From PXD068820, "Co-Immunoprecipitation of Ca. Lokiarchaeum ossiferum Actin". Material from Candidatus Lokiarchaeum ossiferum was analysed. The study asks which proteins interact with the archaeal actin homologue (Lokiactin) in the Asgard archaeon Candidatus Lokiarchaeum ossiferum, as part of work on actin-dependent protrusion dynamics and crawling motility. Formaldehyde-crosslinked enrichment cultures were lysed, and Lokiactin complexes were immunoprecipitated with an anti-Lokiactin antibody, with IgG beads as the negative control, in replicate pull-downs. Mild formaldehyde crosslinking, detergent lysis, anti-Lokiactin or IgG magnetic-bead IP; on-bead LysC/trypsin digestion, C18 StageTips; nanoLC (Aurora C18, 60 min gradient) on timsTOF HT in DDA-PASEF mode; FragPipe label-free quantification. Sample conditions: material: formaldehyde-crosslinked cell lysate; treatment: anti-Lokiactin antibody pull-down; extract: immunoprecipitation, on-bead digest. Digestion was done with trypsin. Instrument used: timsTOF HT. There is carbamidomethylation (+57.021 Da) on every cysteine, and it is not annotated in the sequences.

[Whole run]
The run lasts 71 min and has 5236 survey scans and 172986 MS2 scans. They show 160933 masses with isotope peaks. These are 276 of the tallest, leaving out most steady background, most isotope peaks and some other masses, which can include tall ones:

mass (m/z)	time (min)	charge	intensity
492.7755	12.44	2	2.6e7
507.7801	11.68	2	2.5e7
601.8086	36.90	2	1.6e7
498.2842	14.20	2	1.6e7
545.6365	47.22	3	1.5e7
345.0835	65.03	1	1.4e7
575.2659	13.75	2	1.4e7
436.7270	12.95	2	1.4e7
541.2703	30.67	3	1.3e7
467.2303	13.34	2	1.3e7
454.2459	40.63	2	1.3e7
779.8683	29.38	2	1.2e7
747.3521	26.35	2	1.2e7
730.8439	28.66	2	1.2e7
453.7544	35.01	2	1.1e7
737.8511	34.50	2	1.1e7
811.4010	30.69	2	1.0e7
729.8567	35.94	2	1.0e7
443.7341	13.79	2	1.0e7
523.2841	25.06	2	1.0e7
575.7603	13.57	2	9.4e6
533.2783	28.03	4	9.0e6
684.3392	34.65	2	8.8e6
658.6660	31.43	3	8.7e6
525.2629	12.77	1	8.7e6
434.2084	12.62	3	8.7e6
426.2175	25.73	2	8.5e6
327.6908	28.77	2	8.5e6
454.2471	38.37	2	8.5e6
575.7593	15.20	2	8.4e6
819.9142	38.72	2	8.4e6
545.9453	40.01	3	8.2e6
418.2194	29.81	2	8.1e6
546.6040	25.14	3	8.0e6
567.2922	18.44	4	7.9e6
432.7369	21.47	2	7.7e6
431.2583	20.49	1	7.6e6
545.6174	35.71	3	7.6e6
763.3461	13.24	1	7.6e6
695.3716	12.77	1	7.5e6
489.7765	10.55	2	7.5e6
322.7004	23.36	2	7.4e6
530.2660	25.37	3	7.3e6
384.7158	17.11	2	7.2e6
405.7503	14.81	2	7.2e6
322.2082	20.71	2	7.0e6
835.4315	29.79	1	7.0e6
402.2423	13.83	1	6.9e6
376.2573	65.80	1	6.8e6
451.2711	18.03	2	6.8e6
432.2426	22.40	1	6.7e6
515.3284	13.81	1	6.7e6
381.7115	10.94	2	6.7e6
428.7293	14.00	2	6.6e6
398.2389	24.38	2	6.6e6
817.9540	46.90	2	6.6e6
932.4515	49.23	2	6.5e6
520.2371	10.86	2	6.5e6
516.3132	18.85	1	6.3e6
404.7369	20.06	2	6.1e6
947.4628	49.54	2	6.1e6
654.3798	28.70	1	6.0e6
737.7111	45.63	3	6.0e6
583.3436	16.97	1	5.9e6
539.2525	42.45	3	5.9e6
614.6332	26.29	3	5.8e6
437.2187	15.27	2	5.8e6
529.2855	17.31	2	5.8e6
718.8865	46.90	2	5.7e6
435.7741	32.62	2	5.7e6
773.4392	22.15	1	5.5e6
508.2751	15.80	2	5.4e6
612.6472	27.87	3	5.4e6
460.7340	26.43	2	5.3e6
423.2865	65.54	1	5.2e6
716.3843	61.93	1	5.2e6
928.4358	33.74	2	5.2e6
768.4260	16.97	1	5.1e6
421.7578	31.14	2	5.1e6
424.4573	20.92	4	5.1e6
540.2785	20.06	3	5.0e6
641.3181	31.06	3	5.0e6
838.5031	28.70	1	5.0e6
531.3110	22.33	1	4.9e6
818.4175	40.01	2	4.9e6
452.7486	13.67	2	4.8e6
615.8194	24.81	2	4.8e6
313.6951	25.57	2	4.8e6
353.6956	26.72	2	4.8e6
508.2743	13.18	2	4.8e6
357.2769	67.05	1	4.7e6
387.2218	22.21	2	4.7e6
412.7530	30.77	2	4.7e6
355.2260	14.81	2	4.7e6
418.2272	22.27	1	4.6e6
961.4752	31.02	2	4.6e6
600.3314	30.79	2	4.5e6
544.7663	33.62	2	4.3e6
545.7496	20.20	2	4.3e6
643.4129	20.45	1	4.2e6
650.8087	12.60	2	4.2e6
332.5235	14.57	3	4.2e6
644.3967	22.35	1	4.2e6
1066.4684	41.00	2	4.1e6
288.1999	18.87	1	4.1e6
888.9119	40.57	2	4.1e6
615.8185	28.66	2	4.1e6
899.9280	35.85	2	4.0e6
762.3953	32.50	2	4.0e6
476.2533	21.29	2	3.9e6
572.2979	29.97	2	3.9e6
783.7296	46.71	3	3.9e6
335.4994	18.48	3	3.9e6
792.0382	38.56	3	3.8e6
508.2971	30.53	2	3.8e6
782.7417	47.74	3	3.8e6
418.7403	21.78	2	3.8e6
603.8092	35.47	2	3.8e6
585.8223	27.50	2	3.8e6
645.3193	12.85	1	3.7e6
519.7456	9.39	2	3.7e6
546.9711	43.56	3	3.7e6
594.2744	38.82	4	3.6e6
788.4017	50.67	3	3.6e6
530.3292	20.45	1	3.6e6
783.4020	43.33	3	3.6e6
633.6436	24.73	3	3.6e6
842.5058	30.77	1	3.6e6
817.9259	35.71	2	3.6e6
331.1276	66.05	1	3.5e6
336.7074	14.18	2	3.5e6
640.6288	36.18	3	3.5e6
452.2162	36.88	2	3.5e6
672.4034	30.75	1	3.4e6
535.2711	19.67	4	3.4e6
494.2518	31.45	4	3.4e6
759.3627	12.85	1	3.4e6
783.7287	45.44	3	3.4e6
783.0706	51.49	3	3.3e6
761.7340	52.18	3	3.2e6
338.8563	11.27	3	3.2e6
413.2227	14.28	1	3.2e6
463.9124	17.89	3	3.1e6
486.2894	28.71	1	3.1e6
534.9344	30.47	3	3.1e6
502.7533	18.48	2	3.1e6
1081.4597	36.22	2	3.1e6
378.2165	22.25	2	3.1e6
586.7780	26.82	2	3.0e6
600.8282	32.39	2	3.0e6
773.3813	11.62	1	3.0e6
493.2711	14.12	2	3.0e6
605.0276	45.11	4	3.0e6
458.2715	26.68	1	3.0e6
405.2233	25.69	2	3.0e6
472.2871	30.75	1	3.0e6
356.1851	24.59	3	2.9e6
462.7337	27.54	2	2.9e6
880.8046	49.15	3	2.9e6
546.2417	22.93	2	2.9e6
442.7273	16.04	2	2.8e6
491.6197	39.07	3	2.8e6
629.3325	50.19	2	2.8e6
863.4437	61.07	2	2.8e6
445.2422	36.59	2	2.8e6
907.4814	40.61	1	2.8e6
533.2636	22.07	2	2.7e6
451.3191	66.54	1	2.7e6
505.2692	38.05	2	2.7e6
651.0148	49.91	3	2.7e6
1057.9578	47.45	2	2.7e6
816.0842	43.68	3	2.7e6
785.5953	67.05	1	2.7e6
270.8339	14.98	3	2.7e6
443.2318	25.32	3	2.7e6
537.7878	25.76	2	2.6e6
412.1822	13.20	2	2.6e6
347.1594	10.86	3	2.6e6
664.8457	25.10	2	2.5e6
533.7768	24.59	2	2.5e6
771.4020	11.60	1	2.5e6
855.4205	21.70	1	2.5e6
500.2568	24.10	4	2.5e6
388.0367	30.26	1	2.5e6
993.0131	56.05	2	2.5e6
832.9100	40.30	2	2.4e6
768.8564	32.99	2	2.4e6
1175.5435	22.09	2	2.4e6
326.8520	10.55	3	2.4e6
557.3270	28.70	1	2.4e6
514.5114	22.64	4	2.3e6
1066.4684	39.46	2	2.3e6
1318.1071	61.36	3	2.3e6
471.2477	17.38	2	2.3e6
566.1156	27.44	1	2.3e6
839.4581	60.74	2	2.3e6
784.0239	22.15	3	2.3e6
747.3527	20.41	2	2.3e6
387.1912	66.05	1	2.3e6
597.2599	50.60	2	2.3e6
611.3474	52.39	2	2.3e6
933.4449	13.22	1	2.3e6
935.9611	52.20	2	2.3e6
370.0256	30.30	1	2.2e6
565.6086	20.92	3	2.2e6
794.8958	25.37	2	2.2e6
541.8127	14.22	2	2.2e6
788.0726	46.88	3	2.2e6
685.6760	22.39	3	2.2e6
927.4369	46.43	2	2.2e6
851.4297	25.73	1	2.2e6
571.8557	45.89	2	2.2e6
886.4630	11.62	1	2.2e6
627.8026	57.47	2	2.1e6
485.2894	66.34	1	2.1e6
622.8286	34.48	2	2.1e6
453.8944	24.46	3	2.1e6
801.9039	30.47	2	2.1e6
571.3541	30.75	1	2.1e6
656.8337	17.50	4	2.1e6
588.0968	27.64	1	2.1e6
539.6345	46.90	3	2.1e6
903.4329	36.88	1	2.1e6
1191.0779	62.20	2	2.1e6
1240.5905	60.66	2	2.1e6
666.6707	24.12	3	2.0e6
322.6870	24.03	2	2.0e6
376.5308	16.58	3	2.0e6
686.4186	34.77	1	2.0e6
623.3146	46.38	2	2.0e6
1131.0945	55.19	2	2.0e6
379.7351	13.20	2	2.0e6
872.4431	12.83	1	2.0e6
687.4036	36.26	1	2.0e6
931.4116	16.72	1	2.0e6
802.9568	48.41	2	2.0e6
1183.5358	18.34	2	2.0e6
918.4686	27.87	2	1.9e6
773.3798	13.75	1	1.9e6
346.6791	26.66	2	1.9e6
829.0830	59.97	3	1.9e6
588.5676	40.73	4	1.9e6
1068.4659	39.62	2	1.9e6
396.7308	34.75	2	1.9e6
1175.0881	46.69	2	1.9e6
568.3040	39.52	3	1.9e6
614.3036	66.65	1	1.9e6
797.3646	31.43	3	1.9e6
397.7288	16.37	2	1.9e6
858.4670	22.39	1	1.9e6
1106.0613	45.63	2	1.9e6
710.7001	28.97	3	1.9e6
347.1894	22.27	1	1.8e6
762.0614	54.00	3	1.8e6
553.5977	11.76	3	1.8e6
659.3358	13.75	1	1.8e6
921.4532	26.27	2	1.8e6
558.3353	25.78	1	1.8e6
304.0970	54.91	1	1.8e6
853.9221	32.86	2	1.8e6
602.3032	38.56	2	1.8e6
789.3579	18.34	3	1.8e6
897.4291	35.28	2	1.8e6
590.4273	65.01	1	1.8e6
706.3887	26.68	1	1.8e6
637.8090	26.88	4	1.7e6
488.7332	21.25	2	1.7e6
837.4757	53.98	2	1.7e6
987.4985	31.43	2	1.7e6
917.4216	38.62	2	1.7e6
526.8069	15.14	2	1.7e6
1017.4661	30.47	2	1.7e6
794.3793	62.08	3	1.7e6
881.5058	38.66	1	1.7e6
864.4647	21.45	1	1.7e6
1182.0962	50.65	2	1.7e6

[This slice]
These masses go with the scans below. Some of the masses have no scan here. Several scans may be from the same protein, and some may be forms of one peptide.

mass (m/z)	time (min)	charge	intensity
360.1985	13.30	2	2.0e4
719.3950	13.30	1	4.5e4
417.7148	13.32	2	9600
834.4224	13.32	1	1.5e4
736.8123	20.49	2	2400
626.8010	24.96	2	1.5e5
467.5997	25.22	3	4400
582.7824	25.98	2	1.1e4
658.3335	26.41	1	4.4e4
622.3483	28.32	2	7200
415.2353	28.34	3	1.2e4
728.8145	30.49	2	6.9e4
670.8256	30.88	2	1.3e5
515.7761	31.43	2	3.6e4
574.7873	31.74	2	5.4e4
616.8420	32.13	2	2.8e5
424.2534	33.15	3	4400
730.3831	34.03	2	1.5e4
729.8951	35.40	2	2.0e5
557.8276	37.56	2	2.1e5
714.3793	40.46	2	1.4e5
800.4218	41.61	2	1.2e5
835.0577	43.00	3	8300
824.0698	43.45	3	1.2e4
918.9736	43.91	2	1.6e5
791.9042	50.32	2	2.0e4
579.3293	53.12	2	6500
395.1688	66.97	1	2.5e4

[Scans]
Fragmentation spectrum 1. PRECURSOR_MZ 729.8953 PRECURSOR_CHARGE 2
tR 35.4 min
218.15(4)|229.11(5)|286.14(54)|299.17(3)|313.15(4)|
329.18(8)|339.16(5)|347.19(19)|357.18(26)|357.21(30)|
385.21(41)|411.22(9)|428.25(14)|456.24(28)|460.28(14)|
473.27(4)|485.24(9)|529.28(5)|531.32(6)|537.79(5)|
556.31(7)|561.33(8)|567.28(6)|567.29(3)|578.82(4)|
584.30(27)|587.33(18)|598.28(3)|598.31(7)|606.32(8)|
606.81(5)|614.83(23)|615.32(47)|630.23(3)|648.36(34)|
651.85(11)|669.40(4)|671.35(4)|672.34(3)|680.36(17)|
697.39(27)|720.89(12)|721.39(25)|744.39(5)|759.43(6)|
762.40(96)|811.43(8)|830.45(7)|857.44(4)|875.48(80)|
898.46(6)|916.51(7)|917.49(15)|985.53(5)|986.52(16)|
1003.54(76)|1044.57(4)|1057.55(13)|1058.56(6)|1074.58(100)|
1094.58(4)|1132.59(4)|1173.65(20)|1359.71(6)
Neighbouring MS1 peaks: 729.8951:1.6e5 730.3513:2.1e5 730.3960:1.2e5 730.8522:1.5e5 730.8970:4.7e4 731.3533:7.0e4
Interpreted peaks: y2 (218.15), b3 (286.14), y3-H2O (329.18), y3 (347.19), internal GEVA (357.18), a4 (357.21), b4 (385.21), a5 (428.25), b5 (456.24), y4 (460.28), y10-NH3^2 (529.28), y10^2 (537.79), a6 (556.31), y5 (561.33), b6-NH3 (567.28), y11-NH3^2 (578.82), b6 (584.30), y11^2 (587.33), y6 (648.36), y12^2 (651.85), a7 (669.40), y13-H2O^2 (671.35), y13^2 (680.36), b7 (697.39), p-H2O^2 (720.89), p-NH3^2 (721.39), y7-H2O (744.39), y7 (762.40), b8 (811.43), y8 (875.48), b9 (898.46), y9-H2O (985.53), y9-NH3 (986.52), y9 (1003.54), y10-NH3 (1057.55), y10 (1074.58), b11-H2O (1094.58), y11 (1173.65), y13 (1359.71)
What it could be:
1. VGEVAQLNSTIEAK (0.99)
Likely also present: DDPSQSANLLAEAK, 2+, precursor 729.85. Ions: y5 (531.32), b6 (630.23), y9 (916.51), y10 (1044.57)

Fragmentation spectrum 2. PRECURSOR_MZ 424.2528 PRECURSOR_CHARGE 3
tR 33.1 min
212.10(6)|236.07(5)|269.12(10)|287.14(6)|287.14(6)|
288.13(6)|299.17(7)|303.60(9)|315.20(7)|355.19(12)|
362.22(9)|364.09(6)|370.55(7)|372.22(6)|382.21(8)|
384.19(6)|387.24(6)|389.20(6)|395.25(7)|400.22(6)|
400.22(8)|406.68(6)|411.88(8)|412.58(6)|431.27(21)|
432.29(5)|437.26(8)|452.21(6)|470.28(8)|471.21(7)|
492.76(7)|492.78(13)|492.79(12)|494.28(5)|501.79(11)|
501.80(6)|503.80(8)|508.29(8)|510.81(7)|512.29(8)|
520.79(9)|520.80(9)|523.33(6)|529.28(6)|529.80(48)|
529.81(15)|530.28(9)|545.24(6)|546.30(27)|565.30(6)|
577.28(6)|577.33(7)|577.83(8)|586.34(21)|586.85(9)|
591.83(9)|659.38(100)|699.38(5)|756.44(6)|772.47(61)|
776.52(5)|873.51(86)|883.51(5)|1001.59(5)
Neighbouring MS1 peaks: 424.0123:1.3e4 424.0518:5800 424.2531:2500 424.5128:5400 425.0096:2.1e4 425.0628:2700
Interpreted peaks: internal GQT (287.14), internal LGQT (400.22), y3 (431.27), y7^2 (437.26), y8-NH3^2 (492.78), y9-H2O^2 (520.79), y4-NH3 (529.28), y9^2 (529.80), y4 (546.30), y10-H2O^2 (577.33), y10-NH3^2 (577.83), y10^2 (586.34), y5 (659.38), y6 (772.47), y7 (873.51), y8 (1001.59)
What it could be:
1. VLGQTLLDQKR (0.99)

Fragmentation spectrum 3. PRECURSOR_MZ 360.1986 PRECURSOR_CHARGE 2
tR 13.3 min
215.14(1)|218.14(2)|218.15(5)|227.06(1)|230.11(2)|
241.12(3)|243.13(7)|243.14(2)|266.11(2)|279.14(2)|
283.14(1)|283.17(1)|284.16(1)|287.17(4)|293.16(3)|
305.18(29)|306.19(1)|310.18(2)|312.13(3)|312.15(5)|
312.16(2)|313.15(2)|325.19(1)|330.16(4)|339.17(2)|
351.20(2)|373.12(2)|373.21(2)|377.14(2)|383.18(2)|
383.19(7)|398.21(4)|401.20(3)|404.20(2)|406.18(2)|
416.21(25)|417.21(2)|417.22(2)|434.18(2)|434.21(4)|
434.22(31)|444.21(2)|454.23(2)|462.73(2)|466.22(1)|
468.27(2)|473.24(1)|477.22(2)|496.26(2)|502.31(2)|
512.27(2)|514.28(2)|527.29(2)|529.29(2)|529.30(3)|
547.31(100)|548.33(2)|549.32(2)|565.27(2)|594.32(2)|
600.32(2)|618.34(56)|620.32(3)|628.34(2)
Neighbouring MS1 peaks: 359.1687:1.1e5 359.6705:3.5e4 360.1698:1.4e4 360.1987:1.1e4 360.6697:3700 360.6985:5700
Interpreted peaks: internal LE-CO (215.14), y2 (218.15), internal LE (243.13), y3-H2O (287.17), y3 (305.18), internal LES (330.16), p-H2O^2 (351.20), y4-H2O (416.21), y4 (434.22), y5-H2O (529.30), y5 (547.31), y6-H2O (600.32), y6 (618.34)
What it could be:
1. TALESAK (0.99)

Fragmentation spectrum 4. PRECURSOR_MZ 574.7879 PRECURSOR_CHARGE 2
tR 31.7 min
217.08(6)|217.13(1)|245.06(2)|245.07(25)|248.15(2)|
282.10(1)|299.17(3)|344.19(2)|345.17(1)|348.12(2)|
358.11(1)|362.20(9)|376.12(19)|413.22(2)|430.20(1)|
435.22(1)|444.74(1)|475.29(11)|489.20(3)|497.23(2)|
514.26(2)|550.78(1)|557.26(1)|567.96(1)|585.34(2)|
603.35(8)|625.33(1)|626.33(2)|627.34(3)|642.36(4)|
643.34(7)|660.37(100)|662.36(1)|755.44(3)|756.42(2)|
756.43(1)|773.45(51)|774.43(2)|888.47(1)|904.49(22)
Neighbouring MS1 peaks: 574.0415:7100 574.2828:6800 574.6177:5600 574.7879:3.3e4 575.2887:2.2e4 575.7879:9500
Interpreted peaks: a2 (217.08), b2 (245.07), internal IGQ (299.17), y3-H2O (344.19), a3 (348.12), b3-H2O (358.11), y3 (362.20), b3 (376.12), y4 (475.29), b4 (489.20), y5-H2O (585.34), y5 (603.35), y6-H2O (642.36), y6-NH3 (643.34), y6 (660.37), y7-H2O (755.44), y7-NH3 (756.42), y7 (773.45), y8 (904.49)
What it could be:
1. DEMIGQLNTK (0.99)

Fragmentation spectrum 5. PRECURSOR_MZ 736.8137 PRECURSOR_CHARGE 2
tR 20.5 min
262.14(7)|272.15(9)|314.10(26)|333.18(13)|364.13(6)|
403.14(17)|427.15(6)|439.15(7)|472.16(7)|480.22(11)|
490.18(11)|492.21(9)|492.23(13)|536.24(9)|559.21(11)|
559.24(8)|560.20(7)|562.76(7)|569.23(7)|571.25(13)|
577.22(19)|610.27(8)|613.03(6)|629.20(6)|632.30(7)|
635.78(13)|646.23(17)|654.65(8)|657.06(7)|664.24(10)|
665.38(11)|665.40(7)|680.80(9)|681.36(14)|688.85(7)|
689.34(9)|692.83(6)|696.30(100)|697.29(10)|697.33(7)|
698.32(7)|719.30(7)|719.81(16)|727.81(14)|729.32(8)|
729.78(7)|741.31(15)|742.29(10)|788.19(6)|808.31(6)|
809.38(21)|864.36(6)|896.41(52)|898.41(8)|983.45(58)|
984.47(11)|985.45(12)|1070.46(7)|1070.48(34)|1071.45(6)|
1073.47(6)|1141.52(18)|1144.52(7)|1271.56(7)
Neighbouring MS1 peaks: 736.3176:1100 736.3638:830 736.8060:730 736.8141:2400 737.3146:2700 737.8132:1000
Interpreted peaks: b3-H2O (314.10), y3 (333.18), b4 (403.14), b5-H2O (472.16), y4 (480.22), b5 (490.18), y9^2 (492.23), b6-H2O (559.21), b6 (577.22), y6-CH4SO (632.30), y12^2 (635.78), b7-H2O (646.23), b7 (664.24), y6 (696.30), p-H2O^2 (727.81), y7 (809.38), b9 (864.36), y8 (896.41), y9 (983.45), y10 (1070.48), y11 (1141.52)
What it could be:
1. DSEASSSLSEM[Oxidation]ASR (0.99)

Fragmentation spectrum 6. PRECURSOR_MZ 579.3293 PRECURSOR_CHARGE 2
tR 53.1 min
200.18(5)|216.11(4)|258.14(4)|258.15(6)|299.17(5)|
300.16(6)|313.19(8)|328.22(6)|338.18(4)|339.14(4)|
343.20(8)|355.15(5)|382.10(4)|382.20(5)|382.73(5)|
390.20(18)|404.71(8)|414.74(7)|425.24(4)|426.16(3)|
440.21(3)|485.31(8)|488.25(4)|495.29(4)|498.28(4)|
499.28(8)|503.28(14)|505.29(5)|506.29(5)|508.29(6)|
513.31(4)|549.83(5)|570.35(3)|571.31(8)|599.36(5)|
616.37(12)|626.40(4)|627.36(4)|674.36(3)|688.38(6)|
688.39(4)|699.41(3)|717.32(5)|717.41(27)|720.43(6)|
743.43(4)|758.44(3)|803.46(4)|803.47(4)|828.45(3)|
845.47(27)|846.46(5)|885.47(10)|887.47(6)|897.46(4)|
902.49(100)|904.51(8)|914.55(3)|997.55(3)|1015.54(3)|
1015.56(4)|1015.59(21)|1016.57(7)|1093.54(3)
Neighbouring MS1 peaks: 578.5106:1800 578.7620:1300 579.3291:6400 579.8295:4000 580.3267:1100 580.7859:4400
Interpreted peaks: y2-NH3 (258.15), internal LGQ (299.17), b3 (313.19), internal TLL (328.22), internal QTL (343.20), y3 (390.20), y9-H2O^2 (499.28), y4 (503.28), y9^2 (508.29), y5 (616.37), y6 (717.41), y7-NH3 (828.45), y7 (845.47), y8-NH3 (885.47), y8 (902.49)
What it could be:
1. [Carbamyl]-VLGQTLLDQK (0.90)

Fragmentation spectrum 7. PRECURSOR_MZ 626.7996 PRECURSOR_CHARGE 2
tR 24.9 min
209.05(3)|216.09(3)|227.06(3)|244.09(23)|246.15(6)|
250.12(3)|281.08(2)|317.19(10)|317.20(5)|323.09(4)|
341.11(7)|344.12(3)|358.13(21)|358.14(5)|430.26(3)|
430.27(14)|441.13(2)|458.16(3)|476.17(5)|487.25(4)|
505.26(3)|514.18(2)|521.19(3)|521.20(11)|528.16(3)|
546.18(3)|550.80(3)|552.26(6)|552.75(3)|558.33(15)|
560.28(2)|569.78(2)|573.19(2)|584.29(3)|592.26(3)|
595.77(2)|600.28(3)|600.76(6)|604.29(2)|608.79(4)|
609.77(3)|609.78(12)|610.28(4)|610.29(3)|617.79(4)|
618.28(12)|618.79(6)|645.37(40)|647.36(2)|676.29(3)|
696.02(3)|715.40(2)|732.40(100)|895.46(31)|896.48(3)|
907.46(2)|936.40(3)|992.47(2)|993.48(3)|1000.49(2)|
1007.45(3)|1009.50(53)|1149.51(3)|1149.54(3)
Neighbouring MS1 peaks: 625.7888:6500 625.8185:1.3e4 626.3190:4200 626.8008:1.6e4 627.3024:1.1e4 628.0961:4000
Interpreted peaks: b2 (244.09), y3 (317.20), b3-NH3 (341.11), b3 (358.14), y4 (430.27), y9^2 (505.26), b4 (521.20), y5 (558.33), y10-H2O^2 (560.28), p-H2O^2 (617.79), p-NH3^2 (618.28), y6 (645.37), y7 (732.40), y8 (895.46), b8 (936.40), y9-NH3 (992.47), b9 (1007.45), y9 (1009.50)
What it could be:
1. DQNYSSQLAAR (0.99)

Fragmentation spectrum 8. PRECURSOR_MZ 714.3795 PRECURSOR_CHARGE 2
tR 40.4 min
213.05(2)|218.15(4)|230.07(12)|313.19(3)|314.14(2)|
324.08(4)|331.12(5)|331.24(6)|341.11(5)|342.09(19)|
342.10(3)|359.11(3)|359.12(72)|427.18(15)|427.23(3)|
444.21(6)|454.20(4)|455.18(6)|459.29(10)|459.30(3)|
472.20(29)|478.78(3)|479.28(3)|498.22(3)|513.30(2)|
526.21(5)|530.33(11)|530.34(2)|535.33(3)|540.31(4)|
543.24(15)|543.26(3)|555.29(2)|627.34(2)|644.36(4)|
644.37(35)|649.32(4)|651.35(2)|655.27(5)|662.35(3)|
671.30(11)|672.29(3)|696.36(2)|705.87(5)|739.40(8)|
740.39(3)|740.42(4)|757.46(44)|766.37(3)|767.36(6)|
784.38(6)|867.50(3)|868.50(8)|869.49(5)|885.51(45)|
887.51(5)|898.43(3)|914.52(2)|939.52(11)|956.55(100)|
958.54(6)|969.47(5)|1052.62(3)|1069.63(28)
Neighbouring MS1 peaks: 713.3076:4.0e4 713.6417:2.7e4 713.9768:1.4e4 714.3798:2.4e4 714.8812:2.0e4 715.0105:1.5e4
Interpreted peaks: b2-NH3 (213.05), y2 (218.15), b2 (230.07), internal IAQ (313.19), a3 (331.12), y3 (331.24), b3-H2O (341.11), b3-NH3 (342.09), b3 (359.12), internal AQLN (427.23), b4-H2O (454.20), b4-NH3 (455.18), y4 (459.29), b4 (472.20), y9^2 (478.78), y9^2 iso1 (479.28), y5-NH3 (513.30), b5-NH3 (526.21), y5 (530.33), y10^2 (535.33), b5 (543.24), y6-NH3 (627.34), y6 (644.37), b6 (671.30), p-NH3^2 (705.87), y7-NH3 (740.42), y7 (757.46), b7-H2O (766.37), b7-NH3 (767.36), b7 (784.38), y8-NH3 (868.50), y8 (885.51), b8 (898.43), y9-NH3 (939.52), y9 (956.55), b9 (969.47), y10-NH3 (1052.62), y10 (1069.63)
What it could be:
1. DNEIAQLNAQIAK (0.99)

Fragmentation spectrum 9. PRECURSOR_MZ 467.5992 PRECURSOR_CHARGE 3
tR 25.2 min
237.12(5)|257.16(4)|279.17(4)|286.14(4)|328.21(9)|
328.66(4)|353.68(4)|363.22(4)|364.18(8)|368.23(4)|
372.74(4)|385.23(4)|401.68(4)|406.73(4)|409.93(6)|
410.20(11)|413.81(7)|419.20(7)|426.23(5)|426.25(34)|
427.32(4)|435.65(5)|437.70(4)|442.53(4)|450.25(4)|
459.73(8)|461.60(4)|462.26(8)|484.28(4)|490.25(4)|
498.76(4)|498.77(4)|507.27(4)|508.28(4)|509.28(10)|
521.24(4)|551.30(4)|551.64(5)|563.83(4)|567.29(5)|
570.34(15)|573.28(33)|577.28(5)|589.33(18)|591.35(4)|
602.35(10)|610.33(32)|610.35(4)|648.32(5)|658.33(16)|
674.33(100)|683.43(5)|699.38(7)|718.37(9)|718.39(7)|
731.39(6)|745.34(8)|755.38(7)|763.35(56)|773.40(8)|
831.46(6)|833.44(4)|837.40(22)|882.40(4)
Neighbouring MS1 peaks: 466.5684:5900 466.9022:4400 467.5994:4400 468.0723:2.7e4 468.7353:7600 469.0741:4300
Interpreted peaks: y2-H2O (257.16), b7^2 (406.73), b8^2 (450.25), p-H2O^3 (461.60), b9-NH3^2 (498.76), b9^2 (507.27), b10^2 (563.83), b5 (570.34), y5 (589.33), b6 (683.43), y6 (718.37), y7 (831.46)
What it could be:
1. RKIGDLESNLQK (0.90)

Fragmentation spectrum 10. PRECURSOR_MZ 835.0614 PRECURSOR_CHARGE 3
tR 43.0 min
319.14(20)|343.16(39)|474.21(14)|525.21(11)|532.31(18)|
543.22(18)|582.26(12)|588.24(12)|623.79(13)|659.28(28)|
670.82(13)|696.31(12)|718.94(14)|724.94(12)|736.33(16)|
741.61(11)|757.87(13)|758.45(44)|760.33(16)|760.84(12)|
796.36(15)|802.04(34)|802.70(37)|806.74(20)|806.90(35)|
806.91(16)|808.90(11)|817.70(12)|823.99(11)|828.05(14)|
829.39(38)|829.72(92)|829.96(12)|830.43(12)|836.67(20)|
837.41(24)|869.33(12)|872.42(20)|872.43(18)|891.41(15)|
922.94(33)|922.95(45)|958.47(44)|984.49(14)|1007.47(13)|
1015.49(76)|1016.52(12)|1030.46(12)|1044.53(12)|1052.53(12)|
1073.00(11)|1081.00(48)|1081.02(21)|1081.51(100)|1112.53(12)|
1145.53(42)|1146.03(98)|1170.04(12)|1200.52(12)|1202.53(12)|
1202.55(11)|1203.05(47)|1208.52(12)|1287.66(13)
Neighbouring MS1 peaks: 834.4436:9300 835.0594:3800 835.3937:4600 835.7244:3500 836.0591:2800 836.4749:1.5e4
Interpreted peaks: b3 (343.16), b4 (474.21), b11^2 (582.26), b5 (588.24), b6 (659.28), y11^2 (670.82), b13^2 (696.31), b7 (760.33), b14^2 (760.84), y21^3 (802.04), y14^2 (806.90), p-NH3^3 (829.39), p-NH3^3 iso1 (829.72), y15^2 (872.42), b16^2 (891.41), y16^2 (922.94), y17^2 (958.47), y18^2 (1015.49), y19^2 (1081.00), y19^2 iso1 (1081.51), y9 (1112.53), y20^2 (1145.53), y20^2 iso1 (1146.03), b21-H2O^2 (1170.04), y21^2 (1202.55)
What it could be:
1. VNEMNATMGSKVEEFNNYVAQK (0.99)

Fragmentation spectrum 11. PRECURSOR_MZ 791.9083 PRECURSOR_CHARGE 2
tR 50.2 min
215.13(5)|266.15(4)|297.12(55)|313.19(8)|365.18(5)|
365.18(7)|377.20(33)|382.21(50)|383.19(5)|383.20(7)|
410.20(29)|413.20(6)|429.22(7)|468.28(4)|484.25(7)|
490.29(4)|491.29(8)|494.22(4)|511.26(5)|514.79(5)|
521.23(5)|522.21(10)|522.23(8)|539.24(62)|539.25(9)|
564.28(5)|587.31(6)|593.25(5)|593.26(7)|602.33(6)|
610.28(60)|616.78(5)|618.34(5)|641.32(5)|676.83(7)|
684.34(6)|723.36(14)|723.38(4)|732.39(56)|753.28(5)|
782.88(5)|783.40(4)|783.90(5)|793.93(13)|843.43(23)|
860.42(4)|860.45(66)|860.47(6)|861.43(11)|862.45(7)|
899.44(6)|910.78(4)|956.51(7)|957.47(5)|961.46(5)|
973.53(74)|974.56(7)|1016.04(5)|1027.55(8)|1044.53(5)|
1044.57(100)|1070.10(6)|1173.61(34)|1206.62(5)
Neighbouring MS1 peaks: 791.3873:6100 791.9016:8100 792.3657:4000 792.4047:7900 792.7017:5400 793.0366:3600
Interpreted peaks: b3 (297.12), internal ALQ (313.19), y3 (377.20), a4 (382.21), b4 (410.20), internal LQNQ (484.25), y4 (490.29), b5-H2O (521.23), b5-NH3 (522.23), b5 (539.24), y10^2 (587.31), b6-NH3 (593.25), b6 (610.28), y5 (618.34), b7 (723.36), y6 (732.39), p-NH3^2 (783.40), p-NH3^2 iso1 (783.90), y7-NH3 (843.43), y7 (860.45), y8-NH3 (956.51), y8 (973.53), y9-NH3 (1027.55), y9 (1044.57), y10 (1173.61), b11 (1206.62)
What it could be:
1. [Gln->pyro-Glu]-QANLEALQNQLTEK (0.99)

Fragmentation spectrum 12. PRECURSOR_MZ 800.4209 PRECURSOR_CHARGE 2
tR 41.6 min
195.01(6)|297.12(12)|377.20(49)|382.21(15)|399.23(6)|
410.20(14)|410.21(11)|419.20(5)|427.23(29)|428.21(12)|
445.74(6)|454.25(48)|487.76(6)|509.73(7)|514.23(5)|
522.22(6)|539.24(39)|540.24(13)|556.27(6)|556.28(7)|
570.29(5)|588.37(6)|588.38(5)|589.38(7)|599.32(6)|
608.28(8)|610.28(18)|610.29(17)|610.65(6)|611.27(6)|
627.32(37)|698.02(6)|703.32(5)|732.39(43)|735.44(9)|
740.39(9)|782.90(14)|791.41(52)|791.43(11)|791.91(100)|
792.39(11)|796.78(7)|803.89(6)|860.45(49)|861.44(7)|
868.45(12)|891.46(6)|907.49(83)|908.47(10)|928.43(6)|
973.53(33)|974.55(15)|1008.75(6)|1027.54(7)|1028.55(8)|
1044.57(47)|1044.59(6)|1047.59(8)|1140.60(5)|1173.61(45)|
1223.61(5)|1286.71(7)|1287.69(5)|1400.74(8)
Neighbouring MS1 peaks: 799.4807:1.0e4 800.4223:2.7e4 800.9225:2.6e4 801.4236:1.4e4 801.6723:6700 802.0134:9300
Against scan 11, this peptide measures about 17.03 Da heavier. Recurring here: that scan's y3, y6, y7, y8, y9 and y10. Moved by the same mass: that scan's b4 to 427.23, b5 to 556.27, b6 to 627.32, b7 to 740.39, b11 to 1223.61.
Interpreted peaks: b3-NH3 (297.12), y3 (377.20), a4 (399.23), b4-NH3 (410.20), b4 (427.23), b5-NH3 (539.24), b5 (556.27), a6 (599.32), b6-NH3 (610.28), b6 (627.32), y6 (732.39), b7 (740.39), p-H2O^2 (791.41), p-NH3^2 (791.91), y7 (860.45), b8 (868.45), y8 (973.53), y9-NH3 (1027.54), y9-NH3 iso1 (1028.55), y9 (1044.57), y10 (1173.61), b11 (1223.61), y11 (1286.71), y12 (1400.74)
What it could be:
1. QANLEALQNQLTEK (0.99)

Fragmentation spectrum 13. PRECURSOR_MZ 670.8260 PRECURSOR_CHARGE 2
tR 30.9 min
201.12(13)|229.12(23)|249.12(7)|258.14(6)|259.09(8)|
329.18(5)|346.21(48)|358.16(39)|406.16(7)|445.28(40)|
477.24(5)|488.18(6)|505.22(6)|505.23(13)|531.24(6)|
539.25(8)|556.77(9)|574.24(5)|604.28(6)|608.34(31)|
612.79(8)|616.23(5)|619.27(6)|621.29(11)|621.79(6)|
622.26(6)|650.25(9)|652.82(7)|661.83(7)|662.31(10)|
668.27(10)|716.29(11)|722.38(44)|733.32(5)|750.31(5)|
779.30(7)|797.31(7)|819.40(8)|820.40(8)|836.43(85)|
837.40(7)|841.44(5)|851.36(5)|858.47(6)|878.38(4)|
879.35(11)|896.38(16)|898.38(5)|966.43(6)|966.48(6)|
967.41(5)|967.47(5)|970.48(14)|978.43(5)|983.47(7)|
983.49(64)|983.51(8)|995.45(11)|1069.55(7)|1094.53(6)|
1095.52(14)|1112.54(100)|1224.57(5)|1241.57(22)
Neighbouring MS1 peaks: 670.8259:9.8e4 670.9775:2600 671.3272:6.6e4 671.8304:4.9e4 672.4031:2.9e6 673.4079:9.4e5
Interpreted peaks: a2 (201.12), b2 (229.12), y2-NH3 (258.14), internal EE (259.09), y3-NH3 (329.18), y3 (346.21), b3 (358.16), y4 (445.28), b4 (505.23), y9^2 (556.77), y5 (608.34), b5 (619.27), y10^2 (621.29), p-H2O^2 (661.83), p-NH3^2 (662.31), b6-NH3 (716.29), y6 (722.38), b6 (733.32), y7-NH3 (819.40), y7 (836.43), b7-H2O (878.38), b7-NH3 (879.35), b7 (896.38), y8-NH3 (966.48), b8-NH3 (978.43), y8 (983.49), b8 (995.45), y9-H2O (1094.53), y9-NH3 (1095.52), y9 (1112.54), y10 (1241.57)
What it could be:
1. VEEFNNYVAQK (0.99)

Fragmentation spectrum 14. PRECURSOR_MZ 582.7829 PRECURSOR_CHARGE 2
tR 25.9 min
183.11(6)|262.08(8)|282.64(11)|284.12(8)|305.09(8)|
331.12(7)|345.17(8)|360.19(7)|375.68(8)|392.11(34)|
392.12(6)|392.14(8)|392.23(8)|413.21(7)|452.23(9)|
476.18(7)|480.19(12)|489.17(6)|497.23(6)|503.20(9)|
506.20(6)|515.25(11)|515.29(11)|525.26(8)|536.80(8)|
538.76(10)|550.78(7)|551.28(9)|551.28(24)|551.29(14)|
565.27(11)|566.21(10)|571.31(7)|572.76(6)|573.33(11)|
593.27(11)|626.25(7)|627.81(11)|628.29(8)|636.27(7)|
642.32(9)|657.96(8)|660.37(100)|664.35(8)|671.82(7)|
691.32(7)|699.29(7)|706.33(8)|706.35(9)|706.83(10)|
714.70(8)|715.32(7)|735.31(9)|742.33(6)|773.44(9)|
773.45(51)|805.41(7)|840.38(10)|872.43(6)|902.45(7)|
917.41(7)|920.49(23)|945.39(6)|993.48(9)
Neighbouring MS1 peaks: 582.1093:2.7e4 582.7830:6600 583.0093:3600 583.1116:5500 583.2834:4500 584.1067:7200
Compared with scan 4, this peptide measures about 15.99 Da heavier. Recurring here: that scan's y6 and y7. Shifted by that mass: scan 4's b3 to 392.11, y8 to 920.49.
Interpreted peaks: y3-NH3 (345.17), b3 (392.11), y8-NH3^2 (452.23), y6 (660.37), y7 (773.45), b8 (917.41), y8 (920.49)
What it could be:
1. DEM[Oxidation]IGQLNTK (0.90)

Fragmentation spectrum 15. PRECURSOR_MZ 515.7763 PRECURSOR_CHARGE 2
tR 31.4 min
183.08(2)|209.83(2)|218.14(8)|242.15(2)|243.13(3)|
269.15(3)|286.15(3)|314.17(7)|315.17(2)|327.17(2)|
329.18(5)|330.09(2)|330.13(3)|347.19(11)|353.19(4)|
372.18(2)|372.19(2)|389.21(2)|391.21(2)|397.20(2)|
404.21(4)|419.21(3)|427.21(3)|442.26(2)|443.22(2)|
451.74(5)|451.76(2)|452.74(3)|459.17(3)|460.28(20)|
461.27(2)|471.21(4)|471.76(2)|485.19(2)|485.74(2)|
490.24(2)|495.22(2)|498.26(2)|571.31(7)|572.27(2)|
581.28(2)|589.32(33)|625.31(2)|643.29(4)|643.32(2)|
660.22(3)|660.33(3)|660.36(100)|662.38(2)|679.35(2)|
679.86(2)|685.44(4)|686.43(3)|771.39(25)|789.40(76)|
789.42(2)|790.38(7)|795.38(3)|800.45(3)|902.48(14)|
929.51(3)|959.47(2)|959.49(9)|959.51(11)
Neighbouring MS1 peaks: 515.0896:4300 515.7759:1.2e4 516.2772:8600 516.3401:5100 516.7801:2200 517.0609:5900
Interpreted peaks: b3 (242.15), y5-H2O^2 (286.15), internal LEA (314.17), y3-H2O (329.18), internal EAE (330.13), y3 (347.19), b4-H2O (353.19), internal EIE (372.18), y4-H2O (442.26), internal LEAE (443.22), y8^2 (451.74), y4 (460.28), y5-H2O (571.31), y5 (589.32), y6-NH3 (643.32), y6 (660.36), y7-H2O (771.39), y7 (789.40), b8-H2O (795.38), y8 (902.48), y9 (959.51)
What it could be:
1. AGLEAEIEAK (0.99)

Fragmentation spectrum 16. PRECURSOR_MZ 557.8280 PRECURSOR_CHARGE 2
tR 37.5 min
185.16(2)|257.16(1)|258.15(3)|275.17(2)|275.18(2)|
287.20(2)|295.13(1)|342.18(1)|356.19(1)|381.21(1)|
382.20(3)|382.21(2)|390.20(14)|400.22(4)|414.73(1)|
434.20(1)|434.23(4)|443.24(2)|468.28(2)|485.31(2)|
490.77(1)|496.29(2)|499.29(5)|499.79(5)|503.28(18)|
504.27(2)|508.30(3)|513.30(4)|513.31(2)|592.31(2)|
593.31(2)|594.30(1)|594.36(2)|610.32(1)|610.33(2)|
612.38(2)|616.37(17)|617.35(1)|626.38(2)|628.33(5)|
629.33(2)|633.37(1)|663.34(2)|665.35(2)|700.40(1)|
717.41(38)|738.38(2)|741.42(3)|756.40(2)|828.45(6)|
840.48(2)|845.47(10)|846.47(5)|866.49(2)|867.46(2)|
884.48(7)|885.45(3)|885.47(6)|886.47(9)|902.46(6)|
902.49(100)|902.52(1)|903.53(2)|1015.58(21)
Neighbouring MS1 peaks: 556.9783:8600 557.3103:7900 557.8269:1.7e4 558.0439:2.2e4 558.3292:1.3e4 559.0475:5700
Against scan 6, the neutral mass is about 43.00 Da lighter. The peaks in common include that scan's y3, y4, y5, y6, y7, y8 and y9^2.
Interpreted peaks: a2 (185.16), y2-H2O (257.16), y2-NH3 (258.15), y2 (275.18), b4-NH3 (381.21), y3 (390.20), internal LGQT (400.22), y7-NH3^2 (414.73), y8-NH3^2 (443.24), b5 (499.29), y9-NH3^2 (499.79), y4 (503.28), y9^2 (508.30), b6-H2O (594.36), b6 (612.38), y5 (616.37), y6 (717.41), y7-NH3 (828.45), b8 (840.48), y7 (845.47), y8-H2O (884.48), y8-NH3 (885.47), y8 (902.49), y9 (1015.58)
What it could be:
1. VLGQTLLDQK (0.99)

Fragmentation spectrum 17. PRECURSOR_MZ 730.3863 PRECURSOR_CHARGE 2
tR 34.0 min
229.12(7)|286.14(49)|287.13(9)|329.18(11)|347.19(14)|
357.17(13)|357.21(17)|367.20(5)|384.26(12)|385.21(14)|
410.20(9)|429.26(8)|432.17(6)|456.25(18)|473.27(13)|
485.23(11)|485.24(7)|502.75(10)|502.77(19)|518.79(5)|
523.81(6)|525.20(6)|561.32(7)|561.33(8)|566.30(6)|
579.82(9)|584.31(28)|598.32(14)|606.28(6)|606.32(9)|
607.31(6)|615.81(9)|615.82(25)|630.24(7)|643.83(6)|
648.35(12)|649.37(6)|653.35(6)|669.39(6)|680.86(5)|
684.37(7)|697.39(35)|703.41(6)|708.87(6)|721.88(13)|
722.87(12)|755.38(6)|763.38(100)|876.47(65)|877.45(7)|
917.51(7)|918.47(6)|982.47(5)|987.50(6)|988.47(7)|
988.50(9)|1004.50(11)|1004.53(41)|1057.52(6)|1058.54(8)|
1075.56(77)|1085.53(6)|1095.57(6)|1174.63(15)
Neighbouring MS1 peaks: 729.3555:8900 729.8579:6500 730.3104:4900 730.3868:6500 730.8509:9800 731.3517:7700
Compared with scan 1, this peptide measures about 0.98 Da heavier. The peaks in common include scan 1's b3, b4, b5, b6, b7, y3, y5 and y6. Shifted by that mass: that scan's y7 to 763.38, y8 to 876.47, y9 to 1004.53, y10 to 1075.56, y11 to 1174.63.
Interpreted peaks: b3 (286.14), y3-H2O (329.18), y3 (347.19), a4 (357.21), b4-H2O (367.20), b4 (385.21), b5 (456.25), y9^2 (502.77), y5 (561.33), b6-H2O (566.30), b6 (584.31), y12-NH3^2 (643.83), y6 (648.35), a7 (669.39), y13^2 (680.86), b7 (697.39), p-NH3^2 (721.88), y7 (763.38), y8 (876.47), b10-H2O (982.47), y9-NH3 (987.50), y9 (1004.53), y10-NH3 (1058.54), y10 (1075.56), b11-H2O (1095.57), y11 (1174.63)
What it could be:
1. VGEVAQLN[Deamidated]STIEAK (0.99)

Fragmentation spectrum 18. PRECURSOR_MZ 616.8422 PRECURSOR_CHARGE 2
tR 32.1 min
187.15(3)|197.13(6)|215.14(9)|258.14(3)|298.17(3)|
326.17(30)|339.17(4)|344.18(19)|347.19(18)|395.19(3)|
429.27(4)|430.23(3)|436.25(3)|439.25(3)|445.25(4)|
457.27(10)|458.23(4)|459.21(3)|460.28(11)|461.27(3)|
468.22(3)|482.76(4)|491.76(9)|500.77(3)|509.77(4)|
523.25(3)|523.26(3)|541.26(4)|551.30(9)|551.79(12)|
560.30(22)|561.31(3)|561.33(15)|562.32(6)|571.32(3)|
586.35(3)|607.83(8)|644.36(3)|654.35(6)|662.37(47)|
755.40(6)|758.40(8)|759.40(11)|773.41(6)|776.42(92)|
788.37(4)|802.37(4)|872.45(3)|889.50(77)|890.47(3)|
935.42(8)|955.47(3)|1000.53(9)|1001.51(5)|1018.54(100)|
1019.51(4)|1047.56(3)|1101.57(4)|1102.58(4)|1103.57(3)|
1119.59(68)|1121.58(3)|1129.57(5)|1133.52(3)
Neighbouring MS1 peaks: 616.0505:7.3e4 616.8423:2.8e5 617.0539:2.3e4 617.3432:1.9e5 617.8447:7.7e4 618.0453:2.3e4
Interpreted peaks: a2 (187.15), b2-H2O (197.13), b2 (215.14), y2-H2O (258.14), b3-H2O (326.17), b3 (344.18), y3 (347.19), internal LNTT (430.23), y8-H2O^2 (436.25), b4-H2O (439.25), y8^2 (445.25), b4 (457.27), y4 (460.28), y9-H2O^2 (500.77), y9^2 (509.77), y10-H2O^2 (551.30), y10-NH3^2 (551.79), y10^2 (560.30), y5 (561.33), b5 (571.32), p-H2O^2 (607.83), y6-H2O (644.36), b6-H2O (654.35), y6 (662.37), b7-H2O (755.40), y7-H2O (758.40), y7-NH3 (759.40), b7 (773.41), y7 (776.42), y8 (889.50), y9-H2O (1000.53), y9-NH3 (1001.51), y9 (1018.54), y10-H2O (1101.57), y10 (1119.59)
What it could be:
1. ITELNTTIAEK (0.99)

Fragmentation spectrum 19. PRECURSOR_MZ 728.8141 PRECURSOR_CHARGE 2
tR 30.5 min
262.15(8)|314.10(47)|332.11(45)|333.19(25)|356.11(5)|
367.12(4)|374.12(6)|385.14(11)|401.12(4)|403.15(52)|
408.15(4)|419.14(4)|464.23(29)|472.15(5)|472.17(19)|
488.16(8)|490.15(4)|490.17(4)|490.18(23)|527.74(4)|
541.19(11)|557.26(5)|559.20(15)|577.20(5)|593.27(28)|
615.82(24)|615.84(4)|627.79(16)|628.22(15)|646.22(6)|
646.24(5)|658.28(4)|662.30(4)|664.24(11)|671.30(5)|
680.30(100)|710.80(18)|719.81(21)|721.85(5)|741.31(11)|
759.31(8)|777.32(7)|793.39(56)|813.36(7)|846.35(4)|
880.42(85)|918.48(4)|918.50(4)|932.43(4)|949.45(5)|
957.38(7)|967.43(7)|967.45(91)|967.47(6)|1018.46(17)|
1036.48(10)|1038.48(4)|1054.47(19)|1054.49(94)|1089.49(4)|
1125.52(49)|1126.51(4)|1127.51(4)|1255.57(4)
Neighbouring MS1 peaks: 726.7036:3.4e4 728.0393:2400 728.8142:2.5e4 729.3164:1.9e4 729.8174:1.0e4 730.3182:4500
Relative to scan 5, the neutral mass is about 16.00 Da lighter. Recurring here: that scan's b4, b5, b6, b7 and y3. Shifted by that mass: that scan's y4 to 464.23, y6 to 680.30, y7 to 793.39, y8 to 880.42, y9 to 967.45.
Interpreted peaks: y2 (262.15), b3-H2O (314.10), b3 (332.11), y3 (333.19), b4-H2O (385.14), b4 (403.15), y4 (464.23), b5-H2O (472.17), b5 (490.18), y10^2 (527.74), b6-H2O (559.20), b6 (577.20), y5 (593.27), y12^2 (627.79), b7-H2O (646.24), y6-H2O (662.30), b7 (664.24), y13^2 (671.30), y6 (680.30), p-H2O^2 (719.81), b8-H2O (759.31), b8 (777.32), y7 (793.39), b9-H2O (846.35), y8 (880.42), y9-H2O (949.45), y9 (967.45), y10-H2O (1036.48), y10 (1054.49), y11 (1125.52)
What it could be:
1. DSEASSSLSEMASR (0.99)

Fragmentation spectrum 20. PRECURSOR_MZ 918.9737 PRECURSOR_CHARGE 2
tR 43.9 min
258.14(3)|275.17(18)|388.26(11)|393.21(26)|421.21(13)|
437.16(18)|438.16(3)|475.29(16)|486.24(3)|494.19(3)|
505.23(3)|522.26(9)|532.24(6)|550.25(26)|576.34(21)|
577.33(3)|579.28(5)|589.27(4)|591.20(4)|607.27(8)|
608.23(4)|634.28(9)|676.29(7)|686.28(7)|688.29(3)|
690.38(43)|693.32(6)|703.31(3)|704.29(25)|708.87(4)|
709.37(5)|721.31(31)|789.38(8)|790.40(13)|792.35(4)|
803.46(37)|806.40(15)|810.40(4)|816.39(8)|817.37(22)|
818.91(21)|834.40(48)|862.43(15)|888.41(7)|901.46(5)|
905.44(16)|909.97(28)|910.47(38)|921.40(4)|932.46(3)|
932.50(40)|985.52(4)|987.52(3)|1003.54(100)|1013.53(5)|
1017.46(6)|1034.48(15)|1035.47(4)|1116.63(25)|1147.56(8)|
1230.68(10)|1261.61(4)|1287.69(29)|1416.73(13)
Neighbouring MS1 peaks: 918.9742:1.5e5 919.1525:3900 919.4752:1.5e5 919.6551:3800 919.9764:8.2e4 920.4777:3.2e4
Interpreted peaks: b3 (258.14), y3 (275.17), y4 (388.26), a4 (393.21), b4 (421.21), internal SGYE (437.16), y5 (475.29), a5 (522.26), b5-H2O (532.24), b5 (550.25), y6 (576.34), a6 (579.28), b6-H2O (589.27), b6 (607.27), y7 (690.38), a7 (693.32), b7-H2O (703.31), b7-NH3 (704.29), y14^2 (708.87), y14^2 iso1 (709.37), b7 (721.31), y15^2 (790.40), y8 (803.46), a8 (806.40), y16-NH3^2 (810.40), b8-H2O (816.39), b8-NH3 (817.37), y16^2 (818.91), b8 (834.40), y17^2 (862.43), b9-NH3 (888.41), b9 (905.44), p-H2O^2 (909.97), p-NH3^2 (910.47), y9 (932.50), y10-H2O (985.52), y10 (1003.54), b10-NH3 (1017.46), b10 (1034.48), y11 (1116.63), b11 (1147.56), y12 (1230.68), b12 (1261.61), y13 (1287.69), y14 (1416.73)
What it could be:
1. ISGYEGNIAELNTSIAGK (0.99)

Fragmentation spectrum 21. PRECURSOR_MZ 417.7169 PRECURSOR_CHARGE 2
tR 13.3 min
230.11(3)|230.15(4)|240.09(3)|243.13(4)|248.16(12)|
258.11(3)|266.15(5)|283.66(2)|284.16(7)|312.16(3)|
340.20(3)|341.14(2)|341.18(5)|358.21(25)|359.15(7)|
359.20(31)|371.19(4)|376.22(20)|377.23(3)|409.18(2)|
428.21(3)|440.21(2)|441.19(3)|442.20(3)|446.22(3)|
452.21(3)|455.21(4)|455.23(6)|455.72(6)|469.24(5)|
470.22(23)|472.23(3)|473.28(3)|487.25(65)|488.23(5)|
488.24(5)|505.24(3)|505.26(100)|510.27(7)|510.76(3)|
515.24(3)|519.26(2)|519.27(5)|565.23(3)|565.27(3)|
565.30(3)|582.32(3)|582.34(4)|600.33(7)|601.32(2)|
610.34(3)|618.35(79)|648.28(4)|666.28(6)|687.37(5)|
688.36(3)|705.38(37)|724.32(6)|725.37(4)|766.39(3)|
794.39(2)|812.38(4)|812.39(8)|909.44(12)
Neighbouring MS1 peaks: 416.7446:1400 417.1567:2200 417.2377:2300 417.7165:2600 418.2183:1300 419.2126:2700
Interpreted peaks: y2-H2O (230.15), internal LE (243.13), y2 (248.16), internal EQ (258.11), b3-H2O (312.16), internal EQT-H2O (341.14), y3-H2O (358.21), internal EQT (359.15), y3-NH3 (359.20), internal LEQ (371.19), y3 (376.22), b4-H2O (441.19), y4-H2O (487.25), y4-NH3 (488.23), y4 (505.26), y5-H2O (600.33), y5-NH3 (601.32), y5 (618.35), y6-H2O (687.37), y6-NH3 (688.36), y6 (705.38)
What it could be:
1. ESLEQTK (0.95)

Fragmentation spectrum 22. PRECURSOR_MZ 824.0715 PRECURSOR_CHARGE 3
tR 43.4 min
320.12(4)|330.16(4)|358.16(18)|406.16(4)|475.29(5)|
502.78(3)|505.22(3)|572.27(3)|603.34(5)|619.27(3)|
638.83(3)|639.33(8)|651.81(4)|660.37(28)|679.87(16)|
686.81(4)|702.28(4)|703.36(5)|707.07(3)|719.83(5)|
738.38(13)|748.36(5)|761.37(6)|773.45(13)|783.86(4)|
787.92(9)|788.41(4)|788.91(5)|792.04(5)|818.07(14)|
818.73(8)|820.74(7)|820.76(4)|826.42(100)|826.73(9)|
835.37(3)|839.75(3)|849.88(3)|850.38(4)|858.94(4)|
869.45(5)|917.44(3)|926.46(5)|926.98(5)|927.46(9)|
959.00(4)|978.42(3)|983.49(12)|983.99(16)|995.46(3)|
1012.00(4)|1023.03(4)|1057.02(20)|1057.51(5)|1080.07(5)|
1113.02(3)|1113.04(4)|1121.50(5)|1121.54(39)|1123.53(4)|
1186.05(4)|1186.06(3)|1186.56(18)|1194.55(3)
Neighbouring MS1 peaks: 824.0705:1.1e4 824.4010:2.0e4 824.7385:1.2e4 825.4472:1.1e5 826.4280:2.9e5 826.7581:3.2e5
Against scan 13, this peptide measures about 1129.56 Da heavier. The peaks in common include that scan's b3, b4, b5 and b8. Moved by the same mass, divided by the ion's charge: that scan's y9^2 to 1121.54 (y19^2 here), y10^2 to 1186.06 (y20^2 here).
Interpreted peaks: a3 (330.16), b3 (358.16), internal EEF (406.16), y4 (475.29), b4 (505.22), y5 (603.34), b5 (619.27), y11^2 (638.83), y6 (660.37), y13^2 (738.38), y7 (773.45), b13^2 (783.86), y14^2 (787.92), p-H2O^3 (818.07), y15^2 (869.45), y16^2 (926.46), b8-NH3 (978.42), y17^2 (983.49), y17^2 iso1 (983.99), b8 (995.46), y18^2 (1057.02), y19-NH3^2 (1113.02), y19^2 (1121.54), y20^2 (1186.06), b10 (1194.55)
What it could be:
1. VEEFNNYVAQKDEMIGQLNTK (0.99)

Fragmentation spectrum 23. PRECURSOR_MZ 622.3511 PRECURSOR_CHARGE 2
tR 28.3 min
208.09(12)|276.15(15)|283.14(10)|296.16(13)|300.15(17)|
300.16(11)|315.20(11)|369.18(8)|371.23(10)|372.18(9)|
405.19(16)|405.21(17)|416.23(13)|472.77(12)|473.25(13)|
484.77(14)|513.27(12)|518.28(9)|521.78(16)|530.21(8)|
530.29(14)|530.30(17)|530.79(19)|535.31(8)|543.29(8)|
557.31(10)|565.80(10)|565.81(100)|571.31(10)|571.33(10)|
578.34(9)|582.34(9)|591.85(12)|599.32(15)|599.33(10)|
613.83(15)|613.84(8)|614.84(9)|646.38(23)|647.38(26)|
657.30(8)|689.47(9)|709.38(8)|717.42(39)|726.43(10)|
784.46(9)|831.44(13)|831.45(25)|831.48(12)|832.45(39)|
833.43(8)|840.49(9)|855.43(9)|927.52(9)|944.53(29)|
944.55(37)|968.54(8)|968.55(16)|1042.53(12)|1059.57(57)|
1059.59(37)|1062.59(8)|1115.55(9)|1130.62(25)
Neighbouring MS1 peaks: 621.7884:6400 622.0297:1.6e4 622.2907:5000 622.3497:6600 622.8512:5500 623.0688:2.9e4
Interpreted peaks: y2 (276.15), b3 (300.16), internal KLE (371.23), y3 (405.19), y7^2 (416.23), y8^2 (472.77), b9^2 (484.77), y4 (518.28), y9-NH3^2 (521.78), y9^2 (530.29), y9^2 iso1 (530.79), y10^2 (565.81), p-NH3^2 (613.84), y5 (646.38), b7-NH3 (709.38), y6 (717.42), b7 (726.43), y7 (831.45), y8-NH3 (927.52), y8 (944.55), b9 (968.54), y9-NH3 (1042.53), y9 (1059.57), y10 (1130.62)
What it could be:
1. IADLNAKLEEK (0.99)

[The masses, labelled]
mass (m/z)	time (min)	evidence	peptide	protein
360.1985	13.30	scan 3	TALESAK	Chromosome partition protein Smc (A0ABY6HYP9)
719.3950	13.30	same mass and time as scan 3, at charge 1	TALESAK	Chromosome partition protein Smc (A0ABY6HYP9)
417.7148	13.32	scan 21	ESLEQTK	Chromosome partition protein Smc (A0ABY6HYP9)
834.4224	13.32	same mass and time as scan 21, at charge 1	ESLEQTK	Chromosome partition protein Smc (A0ABY6HYP9)
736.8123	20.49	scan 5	DSEASSSLSEM[Oxidation]ASR	Chromosome partition protein Smc (A0ABY6HYP9)
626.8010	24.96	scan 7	DQNYSSQLAAR	Chromosome partition protein Smc (A0ABY6HYP9)
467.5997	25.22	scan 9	RKIGDLESNLQK	Chromosome partition protein Smc (A0ABY6HYP9)
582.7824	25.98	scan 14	DEM[Oxidation]IGQLNTK	Chromosome partition protein Smc (A0ABY6HYP9)
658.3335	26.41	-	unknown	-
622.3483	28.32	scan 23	IADLNAKLEEK	Chromosome partition protein Smc (A0ABY6HYP9)
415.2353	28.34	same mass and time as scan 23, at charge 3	IADLNAKLEEK	Chromosome partition protein Smc (A0ABY6HYP9)
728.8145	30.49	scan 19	DSEASSSLSEMASR	Chromosome partition protein Smc (A0ABY6HYP9)
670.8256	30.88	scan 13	VEEFNNYVAQK	Chromosome partition protein Smc (A0ABY6HYP9)
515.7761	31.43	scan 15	AGLEAEIEAK	Chromosome partition protein Smc (A0ABY6HYP9)
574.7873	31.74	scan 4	DEMIGQLNTK	Chromosome partition protein Smc (A0ABY6HYP9)
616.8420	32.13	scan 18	ITELNTTIAEK	Chromosome partition protein Smc (A0ABY6HYP9)
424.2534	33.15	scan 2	VLGQTLLDQKR	Chromosome partition protein Smc (A0ABY6HYP9)
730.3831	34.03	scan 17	VGEVAQLN[Deamidated]STIEAK	Chromosome partition protein Smc (A0ABY6HYP9)
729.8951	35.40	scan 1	VGEVAQLNSTIEAK	Chromosome partition protein Smc (A0ABY6HYP9)
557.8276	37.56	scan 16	VLGQTLLDQK	Chromosome partition protein Smc (A0ABY6HYP9)
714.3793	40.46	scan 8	DNEIAQLNAQIAK	Chromosome partition protein Smc (A0ABY6HYP9)
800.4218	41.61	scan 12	QANLEALQNQLTEK	Chromosome partition protein Smc (A0ABY6HYP9)
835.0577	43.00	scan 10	VNEMNATMGSKVEEFNNYVAQK	Chromosome partition protein Smc (A0ABY6HYP9)
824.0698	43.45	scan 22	VEEFNNYVAQKDEMIGQLNTK	Chromosome partition protein Smc (A0ABY6HYP9)
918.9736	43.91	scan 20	ISGYEGNIAELNTSIAGK	Chromosome partition protein Smc (A0ABY6HYP9)
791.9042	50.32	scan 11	[Gln->pyro-Glu]-QANLEALQNQLTEK	Chromosome partition protein Smc (A0ABY6HYP9)
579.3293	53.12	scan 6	[Carbamyl]-VLGQTLLDQK	Chromosome partition protein Smc (A0ABY6HYP9)
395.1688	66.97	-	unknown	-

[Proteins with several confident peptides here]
- Scans 1, 2, 3, 4, 5, 6, 7, 8, 9, 10, 11, 12, 13, 14, 15, 16, 17, 18, 19, 20, 21, 22 and 23: 18 peptides of Chromosome partition protein Smc (NEF87_004941, A0ABY6HYP9). These scans cover residues 18-39, 58-88, 108-114, 122-138, 163-173, 188-201, 205-261, 294-304 and 319-332 of its 404 residues.